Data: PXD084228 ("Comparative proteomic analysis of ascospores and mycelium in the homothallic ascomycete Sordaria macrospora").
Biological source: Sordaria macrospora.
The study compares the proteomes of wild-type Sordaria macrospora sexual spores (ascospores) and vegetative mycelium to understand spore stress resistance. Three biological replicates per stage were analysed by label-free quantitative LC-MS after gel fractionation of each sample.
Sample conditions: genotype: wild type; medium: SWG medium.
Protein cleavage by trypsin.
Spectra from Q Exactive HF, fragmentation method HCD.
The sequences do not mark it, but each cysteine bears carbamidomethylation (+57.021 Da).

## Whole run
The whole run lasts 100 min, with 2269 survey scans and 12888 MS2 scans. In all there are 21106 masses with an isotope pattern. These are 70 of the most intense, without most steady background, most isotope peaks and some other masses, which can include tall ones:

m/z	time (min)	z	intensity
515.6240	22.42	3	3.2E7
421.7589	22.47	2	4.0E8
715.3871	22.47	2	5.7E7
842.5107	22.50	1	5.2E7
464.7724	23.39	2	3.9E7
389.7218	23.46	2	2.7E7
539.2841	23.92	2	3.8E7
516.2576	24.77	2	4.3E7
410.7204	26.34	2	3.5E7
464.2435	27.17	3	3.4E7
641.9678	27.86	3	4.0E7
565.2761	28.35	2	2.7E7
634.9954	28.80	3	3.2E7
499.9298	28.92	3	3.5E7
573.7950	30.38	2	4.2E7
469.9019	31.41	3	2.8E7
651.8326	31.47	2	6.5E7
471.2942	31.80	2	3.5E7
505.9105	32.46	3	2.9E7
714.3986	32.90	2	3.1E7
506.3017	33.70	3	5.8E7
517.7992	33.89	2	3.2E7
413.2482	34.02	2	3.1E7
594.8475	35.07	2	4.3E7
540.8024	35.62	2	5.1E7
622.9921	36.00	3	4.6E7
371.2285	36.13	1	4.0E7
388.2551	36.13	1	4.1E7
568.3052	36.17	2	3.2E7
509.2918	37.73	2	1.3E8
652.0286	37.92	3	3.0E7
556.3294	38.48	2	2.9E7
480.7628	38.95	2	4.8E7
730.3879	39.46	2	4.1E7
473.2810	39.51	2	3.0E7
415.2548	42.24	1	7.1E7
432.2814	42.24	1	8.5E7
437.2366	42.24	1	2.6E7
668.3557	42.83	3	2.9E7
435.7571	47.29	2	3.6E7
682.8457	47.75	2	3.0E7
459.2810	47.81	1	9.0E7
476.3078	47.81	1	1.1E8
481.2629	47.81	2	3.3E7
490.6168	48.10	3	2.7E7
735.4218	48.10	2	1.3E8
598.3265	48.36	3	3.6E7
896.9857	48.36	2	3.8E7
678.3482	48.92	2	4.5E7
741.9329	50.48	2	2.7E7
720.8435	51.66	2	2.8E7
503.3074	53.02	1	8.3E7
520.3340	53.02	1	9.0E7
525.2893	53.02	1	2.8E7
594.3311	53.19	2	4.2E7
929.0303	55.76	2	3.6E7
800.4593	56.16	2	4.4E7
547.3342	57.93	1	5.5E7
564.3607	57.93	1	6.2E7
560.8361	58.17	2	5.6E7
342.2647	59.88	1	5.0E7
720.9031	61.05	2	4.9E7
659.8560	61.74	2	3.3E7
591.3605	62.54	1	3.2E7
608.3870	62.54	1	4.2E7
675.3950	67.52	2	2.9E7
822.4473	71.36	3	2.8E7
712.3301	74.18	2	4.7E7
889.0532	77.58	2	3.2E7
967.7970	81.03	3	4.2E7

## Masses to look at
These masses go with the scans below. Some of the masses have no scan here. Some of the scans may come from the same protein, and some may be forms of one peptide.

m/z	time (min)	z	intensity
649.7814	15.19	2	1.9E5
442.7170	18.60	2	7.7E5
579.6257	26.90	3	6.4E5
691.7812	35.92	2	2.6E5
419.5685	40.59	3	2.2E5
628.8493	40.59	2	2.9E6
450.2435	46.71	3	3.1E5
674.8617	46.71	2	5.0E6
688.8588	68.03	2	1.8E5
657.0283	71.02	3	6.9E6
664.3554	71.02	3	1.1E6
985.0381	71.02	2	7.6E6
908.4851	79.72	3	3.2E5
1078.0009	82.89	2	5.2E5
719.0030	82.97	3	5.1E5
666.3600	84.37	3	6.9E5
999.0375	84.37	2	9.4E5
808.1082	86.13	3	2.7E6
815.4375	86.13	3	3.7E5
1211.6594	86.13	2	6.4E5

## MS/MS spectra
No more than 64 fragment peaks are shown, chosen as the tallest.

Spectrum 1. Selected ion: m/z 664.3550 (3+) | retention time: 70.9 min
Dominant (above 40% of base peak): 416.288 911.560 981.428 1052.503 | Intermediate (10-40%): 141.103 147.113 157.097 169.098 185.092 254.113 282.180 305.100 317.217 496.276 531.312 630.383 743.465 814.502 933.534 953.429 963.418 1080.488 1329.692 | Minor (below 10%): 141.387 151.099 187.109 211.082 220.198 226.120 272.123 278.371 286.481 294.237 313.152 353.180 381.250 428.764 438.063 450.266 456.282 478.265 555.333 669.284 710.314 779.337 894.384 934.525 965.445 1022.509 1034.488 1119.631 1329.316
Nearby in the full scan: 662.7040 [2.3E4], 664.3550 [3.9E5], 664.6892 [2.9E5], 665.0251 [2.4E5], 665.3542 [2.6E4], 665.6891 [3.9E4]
Ion assignments:
- PA-CO internal, 141.103
- y1, 147.113
- a2, 157.097
- PA internal, 169.098
- b2, 185.092
- SV internal, 187.109
- PQ internal, 226.120
- b3-H2O, 254.113
- b3, 272.123
- PAL internal, 282.180
- PQS internal, 313.152
- y3, 317.217
- b4-H2O, 353.180
- VPAL internal, 381.250
- y4, 416.288
- y9(2+), 456.282
- PALVD internal, 496.276
- y5, 531.312
- y6, 630.383
- b6, 669.284
- y7, 743.465
- y8, 814.502
- b8, 894.384
- y9, 911.560
- a9, 953.429
- b9-H2O, 963.418
- b9, 981.428
- a10, 1052.503
- b10, 1080.488
Interpretation: SPSVFEPQSVPALVDVGLK plus a sodium ion in place of a proton (+21.982 Da), site not determined (confidence 0.90)

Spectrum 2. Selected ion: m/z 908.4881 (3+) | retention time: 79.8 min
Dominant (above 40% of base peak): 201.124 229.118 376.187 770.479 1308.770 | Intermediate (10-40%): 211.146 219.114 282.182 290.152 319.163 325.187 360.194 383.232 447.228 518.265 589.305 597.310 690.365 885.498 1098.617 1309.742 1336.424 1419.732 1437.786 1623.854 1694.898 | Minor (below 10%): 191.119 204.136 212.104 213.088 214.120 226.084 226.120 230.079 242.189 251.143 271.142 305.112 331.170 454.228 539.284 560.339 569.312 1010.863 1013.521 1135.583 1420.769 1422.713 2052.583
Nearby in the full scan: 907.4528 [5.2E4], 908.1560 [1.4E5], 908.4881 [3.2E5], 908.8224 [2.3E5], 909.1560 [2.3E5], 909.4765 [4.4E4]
Ion assignments:
- FA-CO internal, 191.119
- a2, 201.124
- y2, 204.136
- PI internal, 211.146
- DP internal, 213.088
- NV internal, 214.120
- FA internal, 219.114
- b2, 229.118
- LK internal, 242.189
- AAQ internal, 271.142
- PIA internal, 282.182
- FAA internal, 290.152
- y3, 319.163
- PIN internal, 325.187
- b3, 376.187
- TPIA internal, 383.232
- b4, 447.228
- EPIN internal, 454.228
- b5, 518.265
- PINVD internal, 539.284
- y5, 560.339
- b6, 589.305
- y7, 770.479
- y8, 885.498
- y10, 1098.617
- y12, 1308.770
- y13-NH3, 1420.769
- y13, 1437.786
- y14, 1623.854
- y15, 1694.898
Interpretation: DIFAAAQTPIAWEPINVDPILKN(deam)GK isolated at M+1 (confidence 0.70)

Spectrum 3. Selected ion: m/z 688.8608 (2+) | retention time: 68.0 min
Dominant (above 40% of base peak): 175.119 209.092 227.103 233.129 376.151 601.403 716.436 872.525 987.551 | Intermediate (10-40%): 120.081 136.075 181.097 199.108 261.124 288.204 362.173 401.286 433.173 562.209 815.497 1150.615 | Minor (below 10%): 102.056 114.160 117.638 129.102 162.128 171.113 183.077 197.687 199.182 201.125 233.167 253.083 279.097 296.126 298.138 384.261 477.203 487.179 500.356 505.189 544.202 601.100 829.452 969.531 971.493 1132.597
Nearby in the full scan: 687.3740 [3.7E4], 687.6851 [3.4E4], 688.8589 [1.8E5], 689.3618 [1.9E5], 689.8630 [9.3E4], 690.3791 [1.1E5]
Ion assignments:
- a1, 102.056
- immonium Y, 136.075
- y1, 175.119
- a2, 199.108
- TV internal, 201.125
- b2-H2O, 209.092
- b2, 227.103
- PY-CO internal, 233.129
- PY internal, 261.124
- YD internal, 279.097
- y2, 288.204
- a3, 362.173
- PYD internal, 376.151
- y3-NH3, 384.261
- y3, 401.286
- PYDG internal, 433.173
- a4, 477.203
- b4-H2O, 487.179
- y4, 500.356
- b4, 505.189
- b5-H2O, 544.202
- b5, 562.209
- y5, 601.403
- y6, 716.436
- y7, 815.497
- y8, 872.525
- y9-H2O, 969.531
- y9, 987.551
- y10-H2O, 1132.597
- y10, 1150.615
Interpretation: (fo)-TPYDGVDTVLIR (confidence 0.80)

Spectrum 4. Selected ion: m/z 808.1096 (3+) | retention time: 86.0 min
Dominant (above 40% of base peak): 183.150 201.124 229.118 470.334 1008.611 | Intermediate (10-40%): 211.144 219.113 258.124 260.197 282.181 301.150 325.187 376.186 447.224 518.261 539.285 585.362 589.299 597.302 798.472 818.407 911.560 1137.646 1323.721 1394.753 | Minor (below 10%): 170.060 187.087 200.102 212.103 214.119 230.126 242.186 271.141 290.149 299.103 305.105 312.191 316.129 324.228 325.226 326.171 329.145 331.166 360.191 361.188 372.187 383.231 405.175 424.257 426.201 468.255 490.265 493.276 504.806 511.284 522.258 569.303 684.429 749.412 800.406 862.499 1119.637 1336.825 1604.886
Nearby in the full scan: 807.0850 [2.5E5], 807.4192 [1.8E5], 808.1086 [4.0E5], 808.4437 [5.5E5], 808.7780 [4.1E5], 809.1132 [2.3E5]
Ion assignments:
- PI-CO internal, 183.150
- AQ internal, 200.102
- a2, 201.124
- PI internal, 211.144
- NV internal, 214.119
- FA internal, 219.113
- b2, 229.118
- y2-H2O, 242.186
- AW internal, 258.124
- y2, 260.197
- AAQ internal, 271.141
- PIA internal, 282.181
- FAA internal, 290.149
- AQT internal, 301.150
- TPI internal, 312.191
- WE internal, 316.129
- PIL internal, 324.228
- PIN internal, 325.187
- DPI internal, 326.171
- NVD internal, 329.145
- FAAA internal, 361.188
- AAQT internal, 372.187
- b3, 376.186
- TPIA internal, 383.231
- PINV internal, 424.257
- NVDP internal, 426.201
- b4, 447.224
- y4, 470.334
- a5, 490.265
- y9(2+), 504.806
- b5, 518.261
- PINVD internal, 539.285
- y5, 585.362
- b6, 589.299
- PIAWE internal, 597.302
- y6, 684.429
- y7, 798.472
- b8, 818.407
- y8, 911.560
- y9, 1008.611
- y10-H2O, 1119.637
- y10, 1137.646
- y11, 1323.721
- y12, 1394.753
- y14, 1604.886
Interpretation: DIFAAAQTPIAWEPINVDPILK (confidence 0.99)

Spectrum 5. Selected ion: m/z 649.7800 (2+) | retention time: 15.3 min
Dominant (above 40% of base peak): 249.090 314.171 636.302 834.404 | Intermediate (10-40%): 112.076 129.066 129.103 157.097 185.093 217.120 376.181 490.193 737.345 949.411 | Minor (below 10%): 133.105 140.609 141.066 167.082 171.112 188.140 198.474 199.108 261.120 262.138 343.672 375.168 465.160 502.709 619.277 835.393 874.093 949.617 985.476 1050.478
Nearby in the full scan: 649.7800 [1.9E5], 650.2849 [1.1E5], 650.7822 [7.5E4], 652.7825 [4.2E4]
Ion assignments:
- y1-H2O, 129.103
- PT-CO internal, 171.112
- b2-CH4SO, 185.093
- PT internal, 199.108
- b2, 249.090
- PY internal, 261.120
- y2, 262.138
- PYN internal, 375.168
- y3, 376.181
- b4, 465.160
- PYND internal, 490.193
- y5-NH3, 619.277
- y5, 636.302
- y6, 737.345
- y7, 834.404
- y8, 949.411
- y9, 1050.478
Interpretation: M(ox)TTDPTPYNDK (confidence 0.90)

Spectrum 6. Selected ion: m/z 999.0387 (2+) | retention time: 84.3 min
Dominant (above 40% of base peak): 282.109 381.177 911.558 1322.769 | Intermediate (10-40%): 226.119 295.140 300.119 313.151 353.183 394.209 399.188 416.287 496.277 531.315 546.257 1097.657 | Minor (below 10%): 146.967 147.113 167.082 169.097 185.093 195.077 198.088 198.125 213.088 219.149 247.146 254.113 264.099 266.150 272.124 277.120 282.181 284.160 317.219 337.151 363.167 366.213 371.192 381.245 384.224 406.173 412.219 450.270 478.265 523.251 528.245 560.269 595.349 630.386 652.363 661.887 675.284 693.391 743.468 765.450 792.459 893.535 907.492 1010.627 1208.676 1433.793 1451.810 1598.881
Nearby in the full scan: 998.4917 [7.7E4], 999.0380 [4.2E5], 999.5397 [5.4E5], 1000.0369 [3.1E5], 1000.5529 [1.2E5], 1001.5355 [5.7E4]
Against scan 1, the neutral mass is about 6.02 Da heavier. The peaks in common include scan 1's y1, y3, y4, y5, y6, y7 and y9.
Ion assignments:
- y1, 147.113
- PA internal, 169.097
- a2, 185.093
- b2-H2O, 195.077
- PQ-CO internal, 198.125
- b2, 213.088
- VF-CO internal, 219.149
- PQ internal, 226.119
- VF internal, 247.146
- PSV-H2O internal, 266.150
- a3, 272.124
- FE internal, 277.120
- b3-H2O, 282.109
- PAL internal, 282.181
- PSV internal, 284.160
- PQS-H2O internal, 295.140
- b3, 300.119
- PQS internal, 313.151
- y3, 317.219
- a4, 371.192
- b4-H2O, 381.177
- b4, 399.188
- PQSV internal, 412.219
- y4, 416.287
- PALVD internal, 496.277
- b5-H2O, 528.245
- y5, 531.315
- b5, 546.257
- PSVFE internal, 560.269
- PALVDV internal, 595.349
- y6, 630.386
- y13(2+), 661.887
- y7, 743.468
- y9, 911.558
- y10, 1010.627
- y11, 1097.657
- y13, 1322.769
- y14-H2O, 1433.793
- y14, 1451.810
- y15, 1598.881
Interpretation: (fo)-SPSVFEPQSVPALVDVGLK (confidence 0.90)

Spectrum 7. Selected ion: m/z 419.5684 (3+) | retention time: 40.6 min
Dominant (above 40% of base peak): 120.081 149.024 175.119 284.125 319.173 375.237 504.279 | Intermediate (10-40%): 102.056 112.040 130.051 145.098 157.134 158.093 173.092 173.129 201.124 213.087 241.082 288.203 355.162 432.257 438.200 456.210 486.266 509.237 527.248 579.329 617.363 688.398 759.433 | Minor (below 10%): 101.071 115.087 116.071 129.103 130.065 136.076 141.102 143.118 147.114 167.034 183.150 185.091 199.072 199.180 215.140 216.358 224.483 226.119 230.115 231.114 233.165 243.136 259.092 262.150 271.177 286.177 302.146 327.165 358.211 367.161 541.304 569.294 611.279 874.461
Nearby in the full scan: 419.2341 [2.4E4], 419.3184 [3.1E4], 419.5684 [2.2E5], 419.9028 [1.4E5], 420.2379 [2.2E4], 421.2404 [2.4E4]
Ion assignments:
- immonium E, 102.056
- a2, 145.098
- y1-NH3, 158.093
- b2, 173.092
- y1, 175.119
- y2-NH3, 271.177
- PDA internal, 284.125
- b3, 286.177
- y2, 288.203
- PDAA internal, 355.162
- y3-NH3, 358.211
- y3, 375.237
- y9(2+), 486.266
- y4, 504.279
- b6, 569.294
- y5, 617.363
- y6, 688.398
- y7, 759.433
- y8, 874.461
Interpretation: TAIPDAAIESIR (confidence 0.99)

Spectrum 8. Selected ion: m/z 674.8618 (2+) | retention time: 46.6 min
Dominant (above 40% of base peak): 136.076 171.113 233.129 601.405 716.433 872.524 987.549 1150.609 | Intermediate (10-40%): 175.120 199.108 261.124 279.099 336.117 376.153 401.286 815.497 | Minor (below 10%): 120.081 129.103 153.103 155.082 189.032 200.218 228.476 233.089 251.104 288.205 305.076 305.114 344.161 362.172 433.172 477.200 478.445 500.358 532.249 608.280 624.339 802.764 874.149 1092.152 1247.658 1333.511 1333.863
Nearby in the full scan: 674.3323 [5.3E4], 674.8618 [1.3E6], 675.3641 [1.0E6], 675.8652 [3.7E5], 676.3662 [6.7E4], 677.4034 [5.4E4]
Ion assignments:
- immonium Y, 136.076
- a2, 171.113
- y1, 175.120
- b2, 199.108
- PY-CO internal, 233.129
- YD-CO internal, 251.104
- PY internal, 261.124
- YD internal, 279.099
- y2, 288.205
- YDG internal, 336.117
- b3-H2O, 344.161
- b3, 362.172
- PYD internal, 376.153
- y3, 401.286
- PYDG internal, 433.172
- b4, 477.200
- y4, 500.358
- y5, 601.405
- y11(2+), 624.339
- y6, 716.433
- y7, 815.497
- y8, 872.524
- y9, 987.549
- y10, 1150.609
- y11, 1247.658
Interpretation: TPYDGVDTVLIR (confidence 0.99)

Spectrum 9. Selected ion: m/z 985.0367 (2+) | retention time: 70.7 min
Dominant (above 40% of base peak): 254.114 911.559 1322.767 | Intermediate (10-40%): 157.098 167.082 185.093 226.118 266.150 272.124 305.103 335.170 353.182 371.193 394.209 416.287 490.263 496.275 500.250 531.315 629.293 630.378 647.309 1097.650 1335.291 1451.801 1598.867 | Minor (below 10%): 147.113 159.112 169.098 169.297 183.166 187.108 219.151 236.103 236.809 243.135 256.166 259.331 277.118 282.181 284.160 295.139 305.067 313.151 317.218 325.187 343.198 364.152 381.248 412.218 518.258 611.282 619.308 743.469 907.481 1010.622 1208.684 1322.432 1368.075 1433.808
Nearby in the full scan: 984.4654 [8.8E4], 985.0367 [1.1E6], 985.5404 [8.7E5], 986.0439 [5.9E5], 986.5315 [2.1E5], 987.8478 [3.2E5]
Against scan 1, this peptide measures about 21.98 Da lighter. Recurring here: that scan's b3, y1, y3, y4, y5, y6, y7 and y9. Shifted by that mass: that scan's b6 to 647.309.
Ion assignments:
- y1, 147.113
- a2, 157.098
- SV-CO internal, 159.112
- b2-H2O, 167.082
- PA internal, 169.098
- b2, 185.093
- SV internal, 187.108
- PQ internal, 226.118
- b3-H2O, 254.114
- PSV-H2O internal, 266.150
- b3, 272.124
- FE internal, 277.118
- PAL internal, 282.181
- PSV internal, 284.160
- PQS-H2O internal, 295.139
- PQS internal, 313.151
- y3, 317.218
- a4, 343.198
- b4-H2O, 353.182
- b4, 371.193
- VPAL internal, 381.248
- PQSV internal, 412.218
- y4, 416.287
- a5, 490.263
- PALVD internal, 496.275
- b5-H2O, 500.250
- b5, 518.258
- y5, 531.315
- a6, 619.308
- b6-H2O, 629.293
- y6, 630.378
- b6, 647.309
- y7, 743.469
- y9, 911.559
- y10, 1010.622
- y11, 1097.650
- y12-NH3, 1208.684
- y13, 1322.767
- y14-H2O, 1433.808
- y14, 1451.801
- y15, 1598.867
Interpretation: SPSVFEPQSVPALVDVGLK (confidence 0.99)

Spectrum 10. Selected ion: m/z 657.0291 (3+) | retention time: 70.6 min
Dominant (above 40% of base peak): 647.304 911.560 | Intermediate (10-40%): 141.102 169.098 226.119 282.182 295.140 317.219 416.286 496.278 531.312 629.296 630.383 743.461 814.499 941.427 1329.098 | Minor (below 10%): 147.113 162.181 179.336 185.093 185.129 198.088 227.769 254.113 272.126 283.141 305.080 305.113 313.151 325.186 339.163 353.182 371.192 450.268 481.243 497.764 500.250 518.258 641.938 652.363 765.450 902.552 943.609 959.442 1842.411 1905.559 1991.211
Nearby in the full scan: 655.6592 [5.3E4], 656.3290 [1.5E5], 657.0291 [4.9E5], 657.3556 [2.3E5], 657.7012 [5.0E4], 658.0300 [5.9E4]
Same neutral mass as scan 9, in a different charge state and at about the same time. Recurring here: that scan's b6, y1, y3, y4, y5, y6, y7 and y9.
Ion assignments:
- PA-CO internal, 141.102
- y1, 147.113
- PA internal, 169.098
- b2, 185.093
- AL internal, 185.129
- PQ internal, 226.119
- b3-H2O, 254.113
- b3, 272.126
- PAL internal, 282.182
- PQS-H2O internal, 295.140
- PQS internal, 313.151
- y3, 317.219
- b4-H2O, 353.182
- b4, 371.192
- y4, 416.286
- PALVD internal, 496.278
- b5-H2O, 500.250
- b5, 518.258
- y5, 531.312
- b6-H2O, 629.296
- y6, 630.383
- b6, 647.304
- y7, 743.461
- y8, 814.499
- y9, 911.560
- b9-H2O, 941.427
- b9, 959.442
Interpretation: SPSVFEPQSVPALVDVGLK (confidence 0.99)

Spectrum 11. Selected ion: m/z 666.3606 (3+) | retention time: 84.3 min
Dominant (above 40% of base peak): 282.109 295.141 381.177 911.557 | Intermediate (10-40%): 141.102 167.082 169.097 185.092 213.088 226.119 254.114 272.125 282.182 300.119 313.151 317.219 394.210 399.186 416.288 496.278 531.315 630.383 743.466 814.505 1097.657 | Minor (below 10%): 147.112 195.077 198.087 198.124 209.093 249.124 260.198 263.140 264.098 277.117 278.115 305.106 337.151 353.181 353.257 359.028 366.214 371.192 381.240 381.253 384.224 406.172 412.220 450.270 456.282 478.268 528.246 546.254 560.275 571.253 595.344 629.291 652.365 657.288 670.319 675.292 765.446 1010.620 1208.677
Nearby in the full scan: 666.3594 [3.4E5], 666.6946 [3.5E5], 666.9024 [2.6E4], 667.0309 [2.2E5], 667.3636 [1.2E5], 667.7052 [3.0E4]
Same neutral mass as scan 6, at another charge and at about the same time. Recurring here: scan 6's y3, y4, y5, y6, y7, y9, y10 and y11.
Ion assignments:
- PA-CO internal, 141.102
- y1, 147.112
- PA internal, 169.097
- a2, 185.092
- b2-H2O, 195.077
- PQ-CO internal, 198.124
- b2, 213.088
- PQ internal, 226.119
- FE-CO internal, 249.124
- y2, 260.198
- a3, 272.125
- FE internal, 277.117
- b3-H2O, 282.109
- PAL internal, 282.182
- PQS-H2O internal, 295.141
- b3, 300.119
- PQS internal, 313.151
- y3, 317.219
- a4, 371.192
- b4-H2O, 381.177
- VPAL internal, 381.253
- b4, 399.186
- PQSV internal, 412.220
- y4, 416.288
- y9(2+), 456.282
- PALVD internal, 496.278
- b5-H2O, 528.246
- y5, 531.315
- b5, 546.254
- PSVFE internal, 560.275
- PALVDV internal, 595.344
- y6, 630.383
- b6-H2O, 657.288
- y7, 743.466
- y8, 814.505
- y9, 911.557
- y10, 1010.620
- y11, 1097.657
Interpretation: (fo)-SPSVFEPQSVPALVDVGLK (confidence 0.90)

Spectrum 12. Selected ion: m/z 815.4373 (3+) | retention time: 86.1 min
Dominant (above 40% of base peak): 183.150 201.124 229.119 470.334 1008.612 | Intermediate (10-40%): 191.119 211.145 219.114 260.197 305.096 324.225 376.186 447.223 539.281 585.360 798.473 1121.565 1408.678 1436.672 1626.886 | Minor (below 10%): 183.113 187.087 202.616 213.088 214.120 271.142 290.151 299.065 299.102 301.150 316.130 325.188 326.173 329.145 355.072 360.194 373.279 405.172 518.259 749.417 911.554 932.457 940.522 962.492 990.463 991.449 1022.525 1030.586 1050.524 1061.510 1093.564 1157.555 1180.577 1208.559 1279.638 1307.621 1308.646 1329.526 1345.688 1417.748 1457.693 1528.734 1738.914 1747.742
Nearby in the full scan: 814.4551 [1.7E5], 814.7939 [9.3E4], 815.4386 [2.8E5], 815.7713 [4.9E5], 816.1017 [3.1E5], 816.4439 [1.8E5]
Ion assignments: no assignments
Interpretation: none found

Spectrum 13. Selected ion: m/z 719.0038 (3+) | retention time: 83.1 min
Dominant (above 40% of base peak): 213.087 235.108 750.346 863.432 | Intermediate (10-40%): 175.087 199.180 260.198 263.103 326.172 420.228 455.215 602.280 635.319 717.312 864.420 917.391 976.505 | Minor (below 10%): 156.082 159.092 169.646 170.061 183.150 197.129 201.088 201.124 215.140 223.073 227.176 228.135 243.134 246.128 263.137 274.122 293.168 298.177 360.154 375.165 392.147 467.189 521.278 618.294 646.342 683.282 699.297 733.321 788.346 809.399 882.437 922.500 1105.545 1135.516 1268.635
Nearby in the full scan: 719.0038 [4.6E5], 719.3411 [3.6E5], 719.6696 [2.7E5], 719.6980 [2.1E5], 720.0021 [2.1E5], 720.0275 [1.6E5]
Ion assignments:
- LL-CO internal, 199.180
- AE internal, 201.088
- PD internal, 213.087
- IE-CO internal, 215.140
- LL internal, 227.176
- a2, 235.108
- IE internal, 243.134
- CL-CO internal, 246.128
- y2, 260.198
- b2, 263.103
- CL internal, 274.122
- PDI internal, 326.172
- b3, 360.154
- EFD internal, 392.147
- y3, 420.228
- PDIE internal, 455.215
- y4, 521.278
- PDIEF internal, 602.280
- y5-NH3, 618.294
- y5, 635.319
- b6-H2O, 699.297
- b6, 717.312
- y6-NH3, 733.321
- y6, 750.346
- y7, 863.432
- y8, 976.505
- y9, 1105.545
Interpretation: DFPDIEFDAELLDNTCLK (confidence 0.99)

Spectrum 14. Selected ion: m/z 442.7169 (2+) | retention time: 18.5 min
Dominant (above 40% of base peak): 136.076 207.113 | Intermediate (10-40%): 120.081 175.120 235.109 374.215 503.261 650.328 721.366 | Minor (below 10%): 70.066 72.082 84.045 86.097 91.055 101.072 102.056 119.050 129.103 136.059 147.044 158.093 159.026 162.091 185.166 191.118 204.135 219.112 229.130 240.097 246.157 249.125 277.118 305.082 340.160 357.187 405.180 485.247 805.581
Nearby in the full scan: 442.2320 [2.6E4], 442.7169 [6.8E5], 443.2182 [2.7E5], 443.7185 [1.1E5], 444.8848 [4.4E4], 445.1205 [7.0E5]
Ion assignments:
- immonium E-H2O, 84.045
- immonium Q, 101.072
- immonium E, 102.056
- immonium F, 120.081
- immonium Y, 136.076
- y1-NH3, 158.093
- y1, 175.120
- AF-CO internal, 191.118
- a2, 207.113
- AF internal, 219.112
- y2-NH3, 229.130
- b2, 235.109
- y2, 246.157
- FE-CO internal, 249.125
- FE internal, 277.118
- y3-NH3, 357.187
- y3, 374.215
- FEQ internal, 405.180
- y4-H2O, 485.247
- y4, 503.261
- y5, 650.328
- y6, 721.366
Interpretation: YAFEQAR (confidence 0.99)

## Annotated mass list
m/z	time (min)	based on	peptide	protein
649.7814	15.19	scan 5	M(ox)TTDPTPYNDK	Isocitrate dehydrogenase [NAD] subunit 2, mitochondrial (A0A8S9A8N9)
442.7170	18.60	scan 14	YAFEQAR	Isocitrate dehydrogenase [NAD] subunit 2, mitochondrial (A0A8S9A8N9)
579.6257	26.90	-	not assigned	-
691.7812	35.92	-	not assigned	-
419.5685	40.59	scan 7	TAIPDAAIESIR	Isocitrate dehydrogenase [NAD] subunit 2, mitochondrial (A0A8S9A8N9)
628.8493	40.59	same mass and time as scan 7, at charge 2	TAIPDAAIESIR	Isocitrate dehydrogenase [NAD] subunit 2, mitochondrial (A0A8S9A8N9)
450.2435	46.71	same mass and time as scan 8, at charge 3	TPYDGVDTVLIR	Isocitrate dehydrogenase [NAD] subunit 2, mitochondrial (A0A8S9A8N9)
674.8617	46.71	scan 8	TPYDGVDTVLIR	Isocitrate dehydrogenase [NAD] subunit 2, mitochondrial (A0A8S9A8N9)
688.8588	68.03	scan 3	(fo)-TPYDGVDTVLIR (uncertain)	Isocitrate dehydrogenase [NAD] subunit 2, mitochondrial (A0A8S9A8N9), if the peptide is right
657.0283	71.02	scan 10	SPSVFEPQSVPALVDVGLK	Thiazole biosynthetic enzyme (A0A8S8ZIK3)
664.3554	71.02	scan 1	SPSVFEPQSVPALVDVGLK plus a sodium ion in place of a proton (+21.982 Da), site not determined	Thiazole biosynthetic enzyme (A0A8S8ZIK3)
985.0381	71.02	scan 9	SPSVFEPQSVPALVDVGLK	Thiazole biosynthetic enzyme (A0A8S8ZIK3)
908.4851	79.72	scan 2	DIFAAAQTPIAWEPINVDPILKN(deam)GK isolated at M+1 (uncertain)	Isocitrate dehydrogenase [NAD] subunit 2, mitochondrial (A0A8S9A8N9), if the peptide is right
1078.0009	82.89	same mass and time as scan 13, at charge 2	DFPDIEFDAELLDNTCLK	Isocitrate dehydrogenase [NAD] subunit 2, mitochondrial (A0A8S9A8N9)
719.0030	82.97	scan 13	DFPDIEFDAELLDNTCLK	Isocitrate dehydrogenase [NAD] subunit 2, mitochondrial (A0A8S9A8N9)
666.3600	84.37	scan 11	(fo)-SPSVFEPQSVPALVDVGLK	Thiazole biosynthetic enzyme (A0A8S8ZIK3)
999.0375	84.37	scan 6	(fo)-SPSVFEPQSVPALVDVGLK	Thiazole biosynthetic enzyme (A0A8S8ZIK3)
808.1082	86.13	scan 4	DIFAAAQTPIAWEPINVDPILK	Isocitrate dehydrogenase [NAD] subunit 2, mitochondrial (A0A8S9A8N9)
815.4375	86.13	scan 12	not assigned	-
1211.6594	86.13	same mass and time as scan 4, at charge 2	DIFAAAQTPIAWEPINVDPILK	Isocitrate dehydrogenase [NAD] subunit 2, mitochondrial (A0A8S9A8N9)

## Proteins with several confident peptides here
- Scans 4, 5, 7, 8, 13 and 14: 6 peptides of Isocitrate dehydrogenase [NAD] subunit 2, mitochondrial (SMACR_00855, A0A8S9A8N9). These scans cover residues 69-90, 94-105, 151-162, 198-204 and 237-265 of its 379 residues. Scans 2 and 3 may belong here too.